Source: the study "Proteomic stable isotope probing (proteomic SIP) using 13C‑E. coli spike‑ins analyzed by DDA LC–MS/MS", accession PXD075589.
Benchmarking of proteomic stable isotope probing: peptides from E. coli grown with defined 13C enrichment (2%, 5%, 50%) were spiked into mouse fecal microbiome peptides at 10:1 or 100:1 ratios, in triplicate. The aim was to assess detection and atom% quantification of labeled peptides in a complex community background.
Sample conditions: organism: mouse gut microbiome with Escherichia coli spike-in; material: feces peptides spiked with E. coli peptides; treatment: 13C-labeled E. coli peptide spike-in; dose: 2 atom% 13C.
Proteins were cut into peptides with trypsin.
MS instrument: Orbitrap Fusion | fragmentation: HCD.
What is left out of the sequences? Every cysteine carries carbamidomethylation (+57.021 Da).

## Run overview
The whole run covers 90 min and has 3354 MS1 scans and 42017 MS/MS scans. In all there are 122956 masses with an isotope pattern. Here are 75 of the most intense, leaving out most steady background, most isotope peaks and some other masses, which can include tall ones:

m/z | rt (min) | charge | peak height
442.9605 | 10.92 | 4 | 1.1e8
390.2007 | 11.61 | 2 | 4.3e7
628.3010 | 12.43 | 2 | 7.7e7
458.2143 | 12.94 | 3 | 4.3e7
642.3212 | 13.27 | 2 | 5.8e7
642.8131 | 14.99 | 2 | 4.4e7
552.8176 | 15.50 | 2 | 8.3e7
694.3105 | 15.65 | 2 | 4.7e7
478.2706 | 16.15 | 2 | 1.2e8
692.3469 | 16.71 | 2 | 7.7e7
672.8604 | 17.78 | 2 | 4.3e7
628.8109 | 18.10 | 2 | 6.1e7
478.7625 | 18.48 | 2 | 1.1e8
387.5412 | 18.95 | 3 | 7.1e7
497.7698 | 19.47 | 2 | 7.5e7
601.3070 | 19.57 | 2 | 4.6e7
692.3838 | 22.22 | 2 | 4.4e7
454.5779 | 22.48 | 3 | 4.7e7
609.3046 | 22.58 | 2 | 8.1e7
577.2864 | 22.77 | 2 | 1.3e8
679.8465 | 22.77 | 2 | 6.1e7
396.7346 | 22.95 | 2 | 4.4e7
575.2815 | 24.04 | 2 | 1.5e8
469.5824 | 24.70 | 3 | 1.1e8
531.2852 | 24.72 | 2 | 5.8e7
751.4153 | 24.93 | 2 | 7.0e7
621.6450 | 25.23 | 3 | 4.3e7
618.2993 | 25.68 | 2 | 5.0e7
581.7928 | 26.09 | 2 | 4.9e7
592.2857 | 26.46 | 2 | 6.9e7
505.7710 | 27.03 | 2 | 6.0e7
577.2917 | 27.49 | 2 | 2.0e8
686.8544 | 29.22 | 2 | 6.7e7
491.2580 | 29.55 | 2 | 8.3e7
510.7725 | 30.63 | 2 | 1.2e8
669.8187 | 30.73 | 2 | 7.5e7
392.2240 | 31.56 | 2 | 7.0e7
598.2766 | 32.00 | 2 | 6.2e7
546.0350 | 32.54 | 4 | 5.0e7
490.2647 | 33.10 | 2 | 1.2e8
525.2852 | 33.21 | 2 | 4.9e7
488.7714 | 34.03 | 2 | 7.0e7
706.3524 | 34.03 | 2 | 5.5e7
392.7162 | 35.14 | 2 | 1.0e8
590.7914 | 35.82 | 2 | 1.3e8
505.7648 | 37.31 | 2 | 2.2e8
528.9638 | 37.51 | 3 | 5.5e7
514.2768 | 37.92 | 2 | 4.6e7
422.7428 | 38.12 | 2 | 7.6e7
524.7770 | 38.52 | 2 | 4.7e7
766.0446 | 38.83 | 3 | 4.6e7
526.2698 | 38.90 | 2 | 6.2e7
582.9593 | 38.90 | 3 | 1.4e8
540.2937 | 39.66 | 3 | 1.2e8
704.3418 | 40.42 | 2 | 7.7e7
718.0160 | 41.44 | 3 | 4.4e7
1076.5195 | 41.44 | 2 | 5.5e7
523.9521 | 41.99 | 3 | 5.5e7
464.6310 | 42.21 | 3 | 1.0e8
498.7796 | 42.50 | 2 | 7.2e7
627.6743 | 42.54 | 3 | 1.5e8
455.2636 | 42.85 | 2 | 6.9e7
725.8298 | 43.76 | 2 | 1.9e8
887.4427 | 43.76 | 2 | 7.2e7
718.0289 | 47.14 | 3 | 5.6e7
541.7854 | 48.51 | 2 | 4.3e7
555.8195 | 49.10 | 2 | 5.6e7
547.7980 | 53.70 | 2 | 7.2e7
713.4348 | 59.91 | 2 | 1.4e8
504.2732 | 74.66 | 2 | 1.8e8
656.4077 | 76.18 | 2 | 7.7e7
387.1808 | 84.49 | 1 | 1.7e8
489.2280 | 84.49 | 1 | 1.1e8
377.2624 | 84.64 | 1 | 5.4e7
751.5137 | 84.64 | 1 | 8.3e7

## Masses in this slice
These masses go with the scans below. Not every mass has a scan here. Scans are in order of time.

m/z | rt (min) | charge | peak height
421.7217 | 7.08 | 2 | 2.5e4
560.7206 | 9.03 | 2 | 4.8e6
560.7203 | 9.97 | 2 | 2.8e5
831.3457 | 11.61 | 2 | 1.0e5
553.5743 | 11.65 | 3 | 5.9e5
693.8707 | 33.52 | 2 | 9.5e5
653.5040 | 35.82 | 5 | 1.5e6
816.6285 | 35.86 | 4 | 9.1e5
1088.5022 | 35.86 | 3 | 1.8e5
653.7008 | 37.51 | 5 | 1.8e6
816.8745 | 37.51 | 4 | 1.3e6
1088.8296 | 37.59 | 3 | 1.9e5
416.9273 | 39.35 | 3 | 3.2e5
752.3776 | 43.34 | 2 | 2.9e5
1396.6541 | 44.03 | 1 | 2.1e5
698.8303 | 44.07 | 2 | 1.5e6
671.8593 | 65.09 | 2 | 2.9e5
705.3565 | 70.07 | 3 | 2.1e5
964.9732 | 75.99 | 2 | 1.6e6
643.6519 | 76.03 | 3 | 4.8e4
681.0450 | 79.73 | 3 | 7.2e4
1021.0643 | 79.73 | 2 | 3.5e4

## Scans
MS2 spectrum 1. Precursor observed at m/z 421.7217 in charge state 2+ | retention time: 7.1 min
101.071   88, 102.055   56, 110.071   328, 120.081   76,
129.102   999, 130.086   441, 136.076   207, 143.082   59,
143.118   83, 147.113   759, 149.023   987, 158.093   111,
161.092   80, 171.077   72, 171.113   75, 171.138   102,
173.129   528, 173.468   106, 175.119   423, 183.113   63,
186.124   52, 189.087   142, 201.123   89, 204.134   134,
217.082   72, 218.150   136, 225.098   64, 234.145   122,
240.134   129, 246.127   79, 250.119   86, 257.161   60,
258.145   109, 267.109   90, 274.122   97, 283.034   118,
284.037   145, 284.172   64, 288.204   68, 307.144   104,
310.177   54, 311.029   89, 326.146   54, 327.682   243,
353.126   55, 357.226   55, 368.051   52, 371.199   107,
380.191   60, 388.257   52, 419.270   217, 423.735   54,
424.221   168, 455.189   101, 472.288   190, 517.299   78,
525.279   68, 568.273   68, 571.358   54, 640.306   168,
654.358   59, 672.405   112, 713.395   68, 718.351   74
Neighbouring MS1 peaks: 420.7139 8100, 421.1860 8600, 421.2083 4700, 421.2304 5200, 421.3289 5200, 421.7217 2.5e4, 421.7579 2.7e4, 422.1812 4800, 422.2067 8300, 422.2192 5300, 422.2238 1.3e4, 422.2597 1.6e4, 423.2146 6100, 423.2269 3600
Annotation: [(147.113, "y1"), (388.257, "y3"), (517.299, "y4"), (654.358, "y5"), (327.682, "y5^2+"), (371.199, "y6^2+"), (189.087, "b2"), (326.146, "b3"), (455.189, "b4"), (568.273, "b5"), (129.102, "y1-18"), (130.086, "y1-17"), (257.161, "y2-18"), (258.145, "y2-17"), (171.077, "b2-18"), (161.092, "a2"), (380.191, "HEI internal"), (101.071, "Imm-Q"), (102.055, "Imm-E"), (110.071, "Imm-H")]
What it could be:
1) TSHEIQK, near certain, 99%

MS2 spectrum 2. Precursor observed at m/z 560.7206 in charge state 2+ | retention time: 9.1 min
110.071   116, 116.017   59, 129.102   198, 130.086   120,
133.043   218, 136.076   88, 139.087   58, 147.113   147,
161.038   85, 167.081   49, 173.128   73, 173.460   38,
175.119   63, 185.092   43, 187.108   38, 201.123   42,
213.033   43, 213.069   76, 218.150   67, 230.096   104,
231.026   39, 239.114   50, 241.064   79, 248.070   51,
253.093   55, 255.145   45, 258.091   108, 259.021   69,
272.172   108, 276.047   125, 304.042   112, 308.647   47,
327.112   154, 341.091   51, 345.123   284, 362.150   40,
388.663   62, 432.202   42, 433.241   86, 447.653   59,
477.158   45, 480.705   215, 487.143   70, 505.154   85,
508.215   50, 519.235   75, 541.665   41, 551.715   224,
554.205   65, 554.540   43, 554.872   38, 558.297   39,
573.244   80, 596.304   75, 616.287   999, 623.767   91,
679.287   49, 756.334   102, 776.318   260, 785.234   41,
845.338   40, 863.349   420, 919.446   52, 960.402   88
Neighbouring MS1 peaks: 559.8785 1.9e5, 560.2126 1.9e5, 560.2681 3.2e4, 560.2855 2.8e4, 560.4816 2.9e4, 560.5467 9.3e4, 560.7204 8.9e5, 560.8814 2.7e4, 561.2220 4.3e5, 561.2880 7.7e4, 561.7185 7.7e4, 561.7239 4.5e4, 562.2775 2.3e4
Annotation: [(175.119, "y1"), (272.172, "y2"), (432.202, "y3"), (519.235, "y4"), (616.287, "y5"), (308.647, "y5^2+"), (776.318, "y6"), (388.663, "y6^2+"), (863.349, "y7"), (960.402, "y8"), (480.705, "y8^2+"), (258.091, "b2"), (345.123, "b3"), (505.154, "b4"), (255.145, "y2-17"), (845.338, "y7-18"), (327.112, "b3-18"), (487.143, "b4-18"), (133.043, "a1"), (230.096, "a2"), (477.158, "a4"), (551.715, "precursor-18^2+"), (167.081, "PS-18 internal"), (185.092, "PS internal"), (248.070, "SC internal")]
What it could be:
1) CPSCPSCPR, near certain, 99%

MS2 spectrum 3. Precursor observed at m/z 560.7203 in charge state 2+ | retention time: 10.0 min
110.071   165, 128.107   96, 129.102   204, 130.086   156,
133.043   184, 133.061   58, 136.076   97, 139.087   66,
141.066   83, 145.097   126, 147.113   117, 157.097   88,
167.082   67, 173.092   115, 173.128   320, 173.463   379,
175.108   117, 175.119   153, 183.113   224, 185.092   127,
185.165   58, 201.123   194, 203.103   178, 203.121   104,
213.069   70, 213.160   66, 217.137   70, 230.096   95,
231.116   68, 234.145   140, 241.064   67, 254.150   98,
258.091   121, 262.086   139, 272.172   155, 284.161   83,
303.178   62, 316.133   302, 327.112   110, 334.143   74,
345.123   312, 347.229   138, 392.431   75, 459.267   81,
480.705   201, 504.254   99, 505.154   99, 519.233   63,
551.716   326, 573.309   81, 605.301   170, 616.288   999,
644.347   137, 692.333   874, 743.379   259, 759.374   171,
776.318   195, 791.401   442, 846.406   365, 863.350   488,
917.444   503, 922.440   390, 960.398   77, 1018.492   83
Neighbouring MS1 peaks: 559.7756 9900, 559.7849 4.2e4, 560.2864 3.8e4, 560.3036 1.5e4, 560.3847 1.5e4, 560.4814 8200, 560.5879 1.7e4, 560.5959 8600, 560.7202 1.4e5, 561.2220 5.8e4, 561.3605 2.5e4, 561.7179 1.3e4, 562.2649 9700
The same precursor as scan 2. The peaks in common include that scan's y1, y2, y4, y5, y6, y7, y8 and y8^2+.
Annotation: [(175.119, "y1"), (272.172, "y2"), (519.233, "y4"), (616.288, "y5"), (776.318, "y6"), (863.350, "y7"), (960.398, "y8"), (480.705, "y8^2+"), (258.091, "b2"), (345.123, "b3"), (505.154, "b4"), (327.112, "b3-18"), (133.043, "a1"), (230.096, "a2"), (551.716, "precursor-18^2+")]
What it could be:
1) CPSCPSCPR, near certain, 99%

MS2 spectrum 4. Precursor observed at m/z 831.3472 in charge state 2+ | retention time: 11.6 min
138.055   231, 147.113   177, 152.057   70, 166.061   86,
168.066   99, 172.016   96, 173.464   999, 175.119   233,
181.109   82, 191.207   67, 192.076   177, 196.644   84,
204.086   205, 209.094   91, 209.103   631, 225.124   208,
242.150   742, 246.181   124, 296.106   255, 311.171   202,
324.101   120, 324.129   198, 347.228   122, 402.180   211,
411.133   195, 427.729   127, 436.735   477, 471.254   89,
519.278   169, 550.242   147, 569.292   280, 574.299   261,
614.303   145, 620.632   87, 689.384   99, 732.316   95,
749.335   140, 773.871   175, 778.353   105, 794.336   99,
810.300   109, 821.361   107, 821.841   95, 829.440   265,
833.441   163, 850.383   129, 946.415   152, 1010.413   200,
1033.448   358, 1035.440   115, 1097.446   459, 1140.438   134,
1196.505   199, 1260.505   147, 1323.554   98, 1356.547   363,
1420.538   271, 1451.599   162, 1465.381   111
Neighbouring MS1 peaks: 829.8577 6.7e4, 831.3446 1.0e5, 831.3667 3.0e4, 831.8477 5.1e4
Annotation: [(175.119, "y1"), (550.242, "y4"), (749.335, "y6"), (850.383, "y7"), (1010.413, "y8"), (1097.446, "y9"), (1260.505, "y10"), (1420.538, "y11"), (242.150, "b2"), (402.180, "b3"), (614.303, "y5-64"), (732.316, "y6-17"), (946.415, "y8-64"), (1033.448, "y9-64"), (1196.505, "y10-64"), (1356.547, "y11-64"), (225.124, "b2-17"), (411.133, "CYS internal")]
What it could be:
1) LQCYSCTAQM[Oxidation]NNR, near certain, 99%

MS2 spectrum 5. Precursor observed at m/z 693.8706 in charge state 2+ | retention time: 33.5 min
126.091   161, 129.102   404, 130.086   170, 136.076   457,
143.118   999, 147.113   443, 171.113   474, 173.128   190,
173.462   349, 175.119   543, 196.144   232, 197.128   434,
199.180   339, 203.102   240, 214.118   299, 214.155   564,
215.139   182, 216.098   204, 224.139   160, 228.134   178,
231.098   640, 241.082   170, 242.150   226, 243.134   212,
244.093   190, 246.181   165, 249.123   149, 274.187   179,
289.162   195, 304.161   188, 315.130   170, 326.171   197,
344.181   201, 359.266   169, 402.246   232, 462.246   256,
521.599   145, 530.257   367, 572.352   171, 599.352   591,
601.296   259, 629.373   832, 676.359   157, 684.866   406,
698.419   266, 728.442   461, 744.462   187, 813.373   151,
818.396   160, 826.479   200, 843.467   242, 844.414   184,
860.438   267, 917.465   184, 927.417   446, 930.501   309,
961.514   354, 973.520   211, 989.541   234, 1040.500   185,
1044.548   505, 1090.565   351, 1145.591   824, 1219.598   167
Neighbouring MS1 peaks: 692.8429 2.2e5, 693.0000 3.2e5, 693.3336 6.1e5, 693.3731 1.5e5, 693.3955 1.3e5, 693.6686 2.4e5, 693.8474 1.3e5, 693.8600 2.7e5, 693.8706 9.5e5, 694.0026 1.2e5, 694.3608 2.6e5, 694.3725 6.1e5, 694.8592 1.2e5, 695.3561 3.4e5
Annotation: [(175.119, "y1"), (289.162, "y2"), (402.246, "y3"), (572.352, "y5"), (629.373, "y6"), (728.442, "y7"), (843.467, "y8"), (930.501, "y9"), (1044.548, "y10"), (1145.591, "y11"), (242.150, "b2"), (224.139, "b2-18"), (326.171, "b3-17"), (214.155, "a2"), (684.866, "precursor-18^2+"), (214.118, "VGG internal"), (228.134, "GGI internal")]
What it could be:
1) QLTNSDVGGIINR, near certain, 99%

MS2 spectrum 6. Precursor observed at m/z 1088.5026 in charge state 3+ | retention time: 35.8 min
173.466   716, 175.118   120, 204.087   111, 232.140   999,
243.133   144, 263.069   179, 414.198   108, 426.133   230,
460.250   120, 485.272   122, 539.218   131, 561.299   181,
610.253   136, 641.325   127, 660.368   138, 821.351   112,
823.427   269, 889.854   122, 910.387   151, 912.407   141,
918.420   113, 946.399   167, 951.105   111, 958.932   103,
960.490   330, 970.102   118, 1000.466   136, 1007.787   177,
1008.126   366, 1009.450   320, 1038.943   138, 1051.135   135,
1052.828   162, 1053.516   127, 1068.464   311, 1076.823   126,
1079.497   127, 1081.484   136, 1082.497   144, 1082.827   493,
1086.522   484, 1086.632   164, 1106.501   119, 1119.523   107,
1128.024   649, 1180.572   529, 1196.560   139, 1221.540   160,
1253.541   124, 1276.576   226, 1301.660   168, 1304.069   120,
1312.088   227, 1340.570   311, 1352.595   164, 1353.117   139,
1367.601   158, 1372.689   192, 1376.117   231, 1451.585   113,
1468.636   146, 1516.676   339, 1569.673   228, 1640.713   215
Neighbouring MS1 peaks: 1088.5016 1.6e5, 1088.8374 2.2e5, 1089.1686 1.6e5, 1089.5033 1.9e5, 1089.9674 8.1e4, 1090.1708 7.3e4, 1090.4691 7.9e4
Annotation: [(175.118, "y1"), (232.140, "y2"), (460.250, "y4"), (561.299, "y5"), (660.368, "y6"), (823.427, "y7"), (960.490, "y8"), (1301.660, "y12"), (1372.689, "y13"), (1000.466, "y18^2+"), (1079.497, "y20^2+"), (1128.024, "y21^2+"), (1196.560, "y22^2+"), (1276.576, "y23^2+"), (1312.088, "y24^2+"), (1376.117, "y25^2+"), (1007.787, "y28^3+"), (243.133, "b2"), (414.198, "b4"), (641.325, "b6"), (1009.450, "b9"), (1106.501, "b10"), (889.854, "b16^2+"), (946.399, "b17^2+"), (1038.943, "b19^2+"), (1516.676, "b28^2+"), (1119.523, "y21-17^2+"), (1367.601, "y25-17^2+"), (1082.497, "precursor-18^3+"), (1082.827, "precursor-17^3+"), (1008.126, "y28^3+ iso1")]
What it could be:
1) IENGVQACHPTGCGHCLANGGLHYVTLDGR, near certain, 99%

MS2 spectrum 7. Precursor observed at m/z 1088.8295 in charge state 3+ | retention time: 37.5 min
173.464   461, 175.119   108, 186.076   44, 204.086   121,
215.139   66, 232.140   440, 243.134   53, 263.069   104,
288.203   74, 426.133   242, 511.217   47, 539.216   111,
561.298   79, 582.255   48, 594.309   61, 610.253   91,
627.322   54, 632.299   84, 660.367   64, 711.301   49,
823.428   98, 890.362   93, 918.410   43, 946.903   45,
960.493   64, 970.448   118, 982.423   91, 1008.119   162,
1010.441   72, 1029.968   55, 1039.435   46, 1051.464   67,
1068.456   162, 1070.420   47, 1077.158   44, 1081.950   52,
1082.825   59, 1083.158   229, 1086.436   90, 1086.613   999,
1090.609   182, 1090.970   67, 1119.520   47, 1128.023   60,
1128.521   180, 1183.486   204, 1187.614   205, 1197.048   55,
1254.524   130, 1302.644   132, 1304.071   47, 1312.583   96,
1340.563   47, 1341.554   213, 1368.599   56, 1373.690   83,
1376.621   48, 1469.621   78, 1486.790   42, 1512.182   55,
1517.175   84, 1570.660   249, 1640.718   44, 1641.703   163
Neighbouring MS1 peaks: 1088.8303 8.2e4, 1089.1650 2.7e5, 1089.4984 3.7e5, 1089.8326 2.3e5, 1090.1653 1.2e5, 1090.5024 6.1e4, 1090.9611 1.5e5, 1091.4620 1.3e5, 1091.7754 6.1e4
Against scan 6, this peptide measures about 0.98 Da heavier. Recurring here: that scan's b2, y1, y2, y5, y6, y7 and y8. Shifted by that mass, divided by the ion's charge: that scan's b19^2+ to 1039.435, b28^2+ to 1517.175, y12 to 1302.644, y13 to 1373.690, y21^2+ to 1128.521.
Annotation: [(175.119, "y1"), (232.140, "y2"), (561.298, "y5"), (660.367, "y6"), (823.428, "y7"), (960.493, "y8"), (1187.614, "y11"), (594.309, "y11^2+"), (1302.644, "y12"), (1373.690, "y13"), (1128.521, "y21^2+"), (1197.048, "y22^2+"), (1312.583, "y24^2+"), (1376.621, "y25^2+"), (1008.119, "y28^3+"), (243.134, "b2"), (1039.435, "b19^2+"), (1517.175, "b28^2+"), (1119.520, "y21-18^2+"), (1304.071, "y24-17^2+"), (215.139, "a2"), (1082.825, "precursor-18^3+"), (1083.158, "precursor-17^3+")]
What it could be:
1) IENGVQACHPTGCGHCLAN[Deamidated]GGLHYVTLDGR, near certain, 99%

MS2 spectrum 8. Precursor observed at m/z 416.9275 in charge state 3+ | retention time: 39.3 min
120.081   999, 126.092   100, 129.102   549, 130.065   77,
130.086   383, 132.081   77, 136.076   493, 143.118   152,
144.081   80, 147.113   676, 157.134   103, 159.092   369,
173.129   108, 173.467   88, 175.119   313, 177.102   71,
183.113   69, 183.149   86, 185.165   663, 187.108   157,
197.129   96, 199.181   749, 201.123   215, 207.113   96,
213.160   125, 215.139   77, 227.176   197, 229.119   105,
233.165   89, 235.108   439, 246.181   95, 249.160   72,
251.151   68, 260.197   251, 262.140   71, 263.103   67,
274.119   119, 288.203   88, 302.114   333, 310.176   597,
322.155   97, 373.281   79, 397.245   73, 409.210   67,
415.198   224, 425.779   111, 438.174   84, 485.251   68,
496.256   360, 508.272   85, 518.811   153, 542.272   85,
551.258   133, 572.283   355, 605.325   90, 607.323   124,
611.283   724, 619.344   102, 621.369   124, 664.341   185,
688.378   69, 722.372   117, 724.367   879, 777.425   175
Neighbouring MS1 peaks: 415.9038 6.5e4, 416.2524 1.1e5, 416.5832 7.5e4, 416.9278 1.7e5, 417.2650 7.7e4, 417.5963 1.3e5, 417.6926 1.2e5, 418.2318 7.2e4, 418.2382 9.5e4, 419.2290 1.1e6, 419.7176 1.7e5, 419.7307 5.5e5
Annotation: [(147.113, "y1"), (260.197, "y2"), (373.281, "y3"), (425.779, "y7^2+"), (518.811, "y9^2+"), (213.160, "b2"), (129.102, "y1-18"), (130.086, "y1-17"), (185.165, "a2")]
What it could be:
1) VIADHNLLLIK, likely, 80%

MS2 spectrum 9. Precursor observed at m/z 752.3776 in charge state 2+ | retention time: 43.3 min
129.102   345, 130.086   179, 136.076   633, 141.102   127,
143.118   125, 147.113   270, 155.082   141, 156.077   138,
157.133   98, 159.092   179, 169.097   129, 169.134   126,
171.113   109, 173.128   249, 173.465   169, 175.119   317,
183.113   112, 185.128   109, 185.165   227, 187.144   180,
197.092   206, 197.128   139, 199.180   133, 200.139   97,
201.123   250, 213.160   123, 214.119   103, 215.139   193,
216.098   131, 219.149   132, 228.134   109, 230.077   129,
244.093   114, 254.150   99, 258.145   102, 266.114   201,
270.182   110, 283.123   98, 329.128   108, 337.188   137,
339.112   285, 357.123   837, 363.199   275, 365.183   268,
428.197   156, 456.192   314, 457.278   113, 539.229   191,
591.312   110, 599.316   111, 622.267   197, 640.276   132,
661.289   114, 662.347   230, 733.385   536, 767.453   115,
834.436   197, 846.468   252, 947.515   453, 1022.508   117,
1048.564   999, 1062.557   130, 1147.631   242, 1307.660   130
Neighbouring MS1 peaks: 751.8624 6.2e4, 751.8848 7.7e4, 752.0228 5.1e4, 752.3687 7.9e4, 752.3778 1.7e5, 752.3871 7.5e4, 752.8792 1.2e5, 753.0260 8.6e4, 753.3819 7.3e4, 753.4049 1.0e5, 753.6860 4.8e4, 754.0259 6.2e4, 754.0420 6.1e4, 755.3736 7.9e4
Annotation: -
What it could be: not identified

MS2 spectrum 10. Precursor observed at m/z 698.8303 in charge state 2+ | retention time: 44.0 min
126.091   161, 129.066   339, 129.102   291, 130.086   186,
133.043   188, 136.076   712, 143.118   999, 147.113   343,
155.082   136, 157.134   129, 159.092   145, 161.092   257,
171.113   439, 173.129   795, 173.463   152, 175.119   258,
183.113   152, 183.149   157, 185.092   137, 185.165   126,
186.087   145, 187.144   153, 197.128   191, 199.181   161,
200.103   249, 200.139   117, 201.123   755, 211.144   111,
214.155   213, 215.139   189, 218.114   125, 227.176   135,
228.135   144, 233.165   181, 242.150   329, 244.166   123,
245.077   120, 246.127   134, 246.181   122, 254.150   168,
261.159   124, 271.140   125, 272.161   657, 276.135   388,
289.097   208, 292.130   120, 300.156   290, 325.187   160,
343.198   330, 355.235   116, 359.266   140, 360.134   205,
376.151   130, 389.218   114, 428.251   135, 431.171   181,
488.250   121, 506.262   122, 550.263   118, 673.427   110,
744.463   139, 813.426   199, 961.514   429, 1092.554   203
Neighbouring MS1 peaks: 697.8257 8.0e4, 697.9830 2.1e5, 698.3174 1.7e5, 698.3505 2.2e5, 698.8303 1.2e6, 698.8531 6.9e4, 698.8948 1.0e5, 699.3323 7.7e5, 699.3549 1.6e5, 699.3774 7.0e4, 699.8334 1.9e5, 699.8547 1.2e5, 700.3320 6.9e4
Annotation: [(161.092, "y2"), (218.114, "y3"), (488.250, "y6"), (201.123, "b2"), (272.161, "b3"), (343.198, "b4"), (506.262, "b5"), (200.103, "y3-18"), (271.140, "y4-18"), (183.113, "b2-18"), (254.150, "b3-18"), (325.187, "b4-18"), (173.129, "a2"), (244.166, "a3"), (360.134, "ACQ internal"), (431.171, "AACQ internal"), (133.043, "Imm-C(cam)"), (136.076, "Imm-Y")]
What it could be:
1) SLAAYTAACQAAGAA, near certain, 99%

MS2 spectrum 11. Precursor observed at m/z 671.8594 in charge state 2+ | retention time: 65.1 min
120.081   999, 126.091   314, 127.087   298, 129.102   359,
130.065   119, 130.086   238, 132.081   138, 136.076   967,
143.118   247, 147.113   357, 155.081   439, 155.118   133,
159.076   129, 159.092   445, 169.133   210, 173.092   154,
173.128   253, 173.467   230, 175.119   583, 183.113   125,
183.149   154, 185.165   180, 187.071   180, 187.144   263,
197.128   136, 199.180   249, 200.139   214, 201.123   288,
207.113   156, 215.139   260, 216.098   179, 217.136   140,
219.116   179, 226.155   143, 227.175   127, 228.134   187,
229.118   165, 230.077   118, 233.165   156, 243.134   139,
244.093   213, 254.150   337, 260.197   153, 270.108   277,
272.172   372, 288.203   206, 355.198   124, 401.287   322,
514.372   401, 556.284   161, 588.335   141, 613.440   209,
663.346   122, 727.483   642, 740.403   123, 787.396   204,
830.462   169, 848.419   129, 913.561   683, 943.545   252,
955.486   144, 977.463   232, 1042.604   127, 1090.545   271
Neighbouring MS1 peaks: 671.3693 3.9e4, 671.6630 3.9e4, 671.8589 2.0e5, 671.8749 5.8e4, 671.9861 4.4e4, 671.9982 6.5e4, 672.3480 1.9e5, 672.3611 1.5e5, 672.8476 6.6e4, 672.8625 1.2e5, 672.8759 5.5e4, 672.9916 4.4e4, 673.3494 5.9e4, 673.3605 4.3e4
Annotation: [(175.119, "y1"), (288.203, "y2"), (401.287, "y3"), (514.372, "y4"), (613.440, "y5"), (727.483, "y6"), (913.561, "y7"), (1042.604, "y8"), (187.071, "b2"), (159.076, "a2"), (663.346, "precursor-17^2+"), (159.092, "Imm-W")]
What it could be:
1) ADNEWNVILLR, near certain, 99%
Probably mixed in: GPVLEEMVNDLK (2+, m/z 672.35): y1 147.113, b2 155.081, b3 254.150, y2 260.197, y5 588.335, y7 848.419, y8 977.463, y9 1090.545

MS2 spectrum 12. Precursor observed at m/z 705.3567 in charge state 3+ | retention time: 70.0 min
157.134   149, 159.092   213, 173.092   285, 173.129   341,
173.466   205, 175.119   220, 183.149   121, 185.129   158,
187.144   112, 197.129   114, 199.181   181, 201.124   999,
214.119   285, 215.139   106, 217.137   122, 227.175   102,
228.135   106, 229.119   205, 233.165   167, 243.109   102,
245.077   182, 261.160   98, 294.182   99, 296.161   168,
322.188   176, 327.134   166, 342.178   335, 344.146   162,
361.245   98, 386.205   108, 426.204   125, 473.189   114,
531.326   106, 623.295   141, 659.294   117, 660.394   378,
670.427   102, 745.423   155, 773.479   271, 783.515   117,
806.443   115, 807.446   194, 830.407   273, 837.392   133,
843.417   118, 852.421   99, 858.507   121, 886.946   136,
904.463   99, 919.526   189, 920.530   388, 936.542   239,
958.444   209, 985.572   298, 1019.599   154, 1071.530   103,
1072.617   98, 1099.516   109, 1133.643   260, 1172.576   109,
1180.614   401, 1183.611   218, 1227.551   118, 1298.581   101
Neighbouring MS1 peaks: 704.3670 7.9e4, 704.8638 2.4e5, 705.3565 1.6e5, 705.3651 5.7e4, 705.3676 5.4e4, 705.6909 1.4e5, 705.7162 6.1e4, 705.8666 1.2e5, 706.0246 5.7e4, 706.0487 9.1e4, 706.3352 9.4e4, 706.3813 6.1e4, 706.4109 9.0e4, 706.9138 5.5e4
Annotation: [(175.119, "y1"), (659.294, "y5"), (843.417, "y7"), (958.444, "y8"), (1071.530, "y9"), (1172.576, "y10"), (830.407, "y15^2+"), (886.946, "y16^2+"), (214.119, "b2"), (342.178, "b3")]
What it could be:
1) VNQIGSLTETLN[Deamidated]AIEM[Oxidation]AHR, near certain, 98%

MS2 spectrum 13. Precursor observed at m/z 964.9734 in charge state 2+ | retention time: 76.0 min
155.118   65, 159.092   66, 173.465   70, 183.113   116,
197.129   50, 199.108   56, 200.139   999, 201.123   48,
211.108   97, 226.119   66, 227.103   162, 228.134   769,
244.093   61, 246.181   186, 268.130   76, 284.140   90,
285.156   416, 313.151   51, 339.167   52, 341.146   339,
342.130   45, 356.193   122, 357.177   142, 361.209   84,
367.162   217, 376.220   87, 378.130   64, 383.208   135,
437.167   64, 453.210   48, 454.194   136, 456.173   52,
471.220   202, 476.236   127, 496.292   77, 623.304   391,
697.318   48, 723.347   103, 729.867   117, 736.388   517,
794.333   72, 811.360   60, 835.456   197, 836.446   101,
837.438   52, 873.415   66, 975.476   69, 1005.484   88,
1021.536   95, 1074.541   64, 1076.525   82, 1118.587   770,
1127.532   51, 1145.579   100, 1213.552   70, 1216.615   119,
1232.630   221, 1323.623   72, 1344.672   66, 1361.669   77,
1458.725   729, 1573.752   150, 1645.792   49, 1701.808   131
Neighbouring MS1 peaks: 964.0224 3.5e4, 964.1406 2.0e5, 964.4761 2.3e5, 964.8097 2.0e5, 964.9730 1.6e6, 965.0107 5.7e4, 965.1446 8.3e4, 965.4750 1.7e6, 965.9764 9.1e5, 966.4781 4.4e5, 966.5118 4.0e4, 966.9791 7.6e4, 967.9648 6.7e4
Annotation: [(246.181, "y2"), (361.209, "y3"), (476.236, "y4"), (623.304, "y5"), (736.388, "y6"), (835.456, "y7"), (1021.536, "y8"), (1118.587, "y9"), (1232.630, "y10"), (1361.669, "y11"), (1458.725, "y12"), (729.867, "y12^2+"), (1573.752, "y13"), (1701.808, "y15"), (228.134, "b2"), (285.156, "b3"), (356.193, "b4"), (471.220, "b5"), (697.318, "b7"), (811.360, "b8"), (211.108, "b2-17"), (268.130, "b3-17"), (339.167, "b4-17"), (453.210, "b5-18"), (454.194, "b5-17"), (794.333, "b8-17"), (200.139, "a2"), (199.108, "PE-28 internal"), (227.103, "PE internal"), (244.093, "EN internal"), (284.140, "PW internal"), (341.146, "PEN internal"), (342.130, "DPE internal"), (357.177, "LGAD internal"), (378.130, "FDD internal"), (383.208, "PWV internal"), (456.173, "DPEN internal"), (496.292, "PWVI internal"), (723.347, "PENPWV internal"), (159.092, "Imm-W")]
What it could be:
1) NLGADPENPWVIFDDVK, near certain, 99%

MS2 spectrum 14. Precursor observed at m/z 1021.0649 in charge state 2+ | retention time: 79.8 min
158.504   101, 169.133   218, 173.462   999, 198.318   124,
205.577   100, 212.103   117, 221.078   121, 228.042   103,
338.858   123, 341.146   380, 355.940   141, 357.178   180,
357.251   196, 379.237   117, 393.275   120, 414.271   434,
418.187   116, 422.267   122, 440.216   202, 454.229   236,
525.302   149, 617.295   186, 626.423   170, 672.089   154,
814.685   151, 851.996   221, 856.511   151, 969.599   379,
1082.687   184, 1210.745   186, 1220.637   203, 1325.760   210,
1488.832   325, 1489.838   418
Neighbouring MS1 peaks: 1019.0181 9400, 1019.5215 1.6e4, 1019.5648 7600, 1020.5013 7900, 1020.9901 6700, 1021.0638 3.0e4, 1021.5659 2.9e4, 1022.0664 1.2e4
Annotation: [(357.251, "y3"), (414.271, "y4"), (626.423, "y6"), (856.511, "y8"), (969.599, "y9"), (1082.687, "y10"), (1210.745, "y11"), (1325.760, "y12"), (1488.832, "y13"), (440.216, "b4"), (169.133, "a2"), (341.146, "PNE internal"), (357.178, "NEL internal"), (454.229, "PNEL internal"), (617.295, "PNELY internal"), (1489.838, "y13 iso1")]
What it could be:
1) VPNELYDQILTELVGPIK, near certain, 99%

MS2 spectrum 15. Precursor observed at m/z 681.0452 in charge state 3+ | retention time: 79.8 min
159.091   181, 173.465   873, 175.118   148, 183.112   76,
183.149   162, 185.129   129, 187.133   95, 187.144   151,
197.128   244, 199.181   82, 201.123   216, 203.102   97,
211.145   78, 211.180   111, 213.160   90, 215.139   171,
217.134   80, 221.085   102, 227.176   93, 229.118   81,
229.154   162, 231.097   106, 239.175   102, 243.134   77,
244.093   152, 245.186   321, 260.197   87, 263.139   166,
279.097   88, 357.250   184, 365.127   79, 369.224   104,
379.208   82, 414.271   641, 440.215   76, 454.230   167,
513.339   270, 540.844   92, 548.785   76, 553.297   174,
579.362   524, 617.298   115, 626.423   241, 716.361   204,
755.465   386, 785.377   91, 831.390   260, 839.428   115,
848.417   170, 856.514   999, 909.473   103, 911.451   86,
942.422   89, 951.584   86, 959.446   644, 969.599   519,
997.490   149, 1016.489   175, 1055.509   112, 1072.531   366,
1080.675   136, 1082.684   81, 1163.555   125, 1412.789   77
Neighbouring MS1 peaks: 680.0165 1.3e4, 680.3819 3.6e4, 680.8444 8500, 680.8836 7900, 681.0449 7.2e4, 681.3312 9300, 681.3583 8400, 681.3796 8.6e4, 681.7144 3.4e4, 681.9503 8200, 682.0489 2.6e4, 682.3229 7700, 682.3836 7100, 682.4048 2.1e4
The same neutral mass as scan 14, at another charge and at about the same time. Recurring here: scan 14's b4, y3, y4, y6, y8, y9 and y10.
Annotation: [(260.197, "y2"), (357.250, "y3"), (414.271, "y4"), (513.339, "y5"), (626.423, "y6"), (755.465, "y7"), (856.514, "y8"), (969.599, "y9"), (1082.684, "y10"), (197.128, "b2"), (440.215, "b4"), (553.297, "b5"), (716.361, "b6"), (831.390, "b7"), (959.446, "b8"), (1072.531, "b9"), (951.584, "y9-18"), (942.422, "b8-17"), (1055.509, "b9-17"), (183.149, "PI-28 internal"), (187.144, "LT-28 internal"), (199.181, "IL-28 internal"), (203.102, "TE-28 internal"), (211.145, "PI internal"), (213.160, "LV internal"), (215.139, "LT internal"), (227.176, "IL internal"), (231.097, "TE internal"), (243.134, "EL internal"), (244.093, "NE internal"), (279.097, "YD internal"), (454.230, "PNEL internal")]
What it could be:
1) VPNELYDQILTELVGPIK, near certain, 99%

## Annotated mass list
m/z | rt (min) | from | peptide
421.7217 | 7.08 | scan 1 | TSHEIQK
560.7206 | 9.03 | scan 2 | CPSCPSCPR
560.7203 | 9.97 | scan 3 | CPSCPSCPR
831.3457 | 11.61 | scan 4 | LQCYSCTAQM[Oxidation]NNR
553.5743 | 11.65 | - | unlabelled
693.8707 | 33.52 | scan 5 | QLTNSDVGGIINR
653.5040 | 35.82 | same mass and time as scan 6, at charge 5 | IENGVQACHPTGCGHCLANGGLHYVTLDGR
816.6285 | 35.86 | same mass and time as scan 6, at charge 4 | IENGVQACHPTGCGHCLANGGLHYVTLDGR
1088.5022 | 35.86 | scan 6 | IENGVQACHPTGCGHCLANGGLHYVTLDGR
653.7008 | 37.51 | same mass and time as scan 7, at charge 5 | IENGVQACHPTGCGHCLAN[Deamidated]GGLHYVTLDGR
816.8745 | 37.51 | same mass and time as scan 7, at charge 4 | IENGVQACHPTGCGHCLAN[Deamidated]GGLHYVTLDGR
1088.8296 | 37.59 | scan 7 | IENGVQACHPTGCGHCLAN[Deamidated]GGLHYVTLDGR
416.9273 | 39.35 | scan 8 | VIADHNLLLIK (uncertain)
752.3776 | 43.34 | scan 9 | unlabelled
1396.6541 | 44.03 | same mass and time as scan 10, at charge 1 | SLAAYTAACQAAGAA
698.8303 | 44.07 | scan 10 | SLAAYTAACQAAGAA
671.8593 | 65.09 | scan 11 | ADNEWNVILLR
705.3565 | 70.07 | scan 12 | VNQIGSLTETLN[Deamidated]AIEM[Oxidation]AHR
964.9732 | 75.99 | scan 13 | NLGADPENPWVIFDDVK
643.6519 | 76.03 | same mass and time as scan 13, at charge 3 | NLGADPENPWVIFDDVK
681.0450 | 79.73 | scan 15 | VPNELYDQILTELVGPIK
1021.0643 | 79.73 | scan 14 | VPNELYDQILTELVGPIK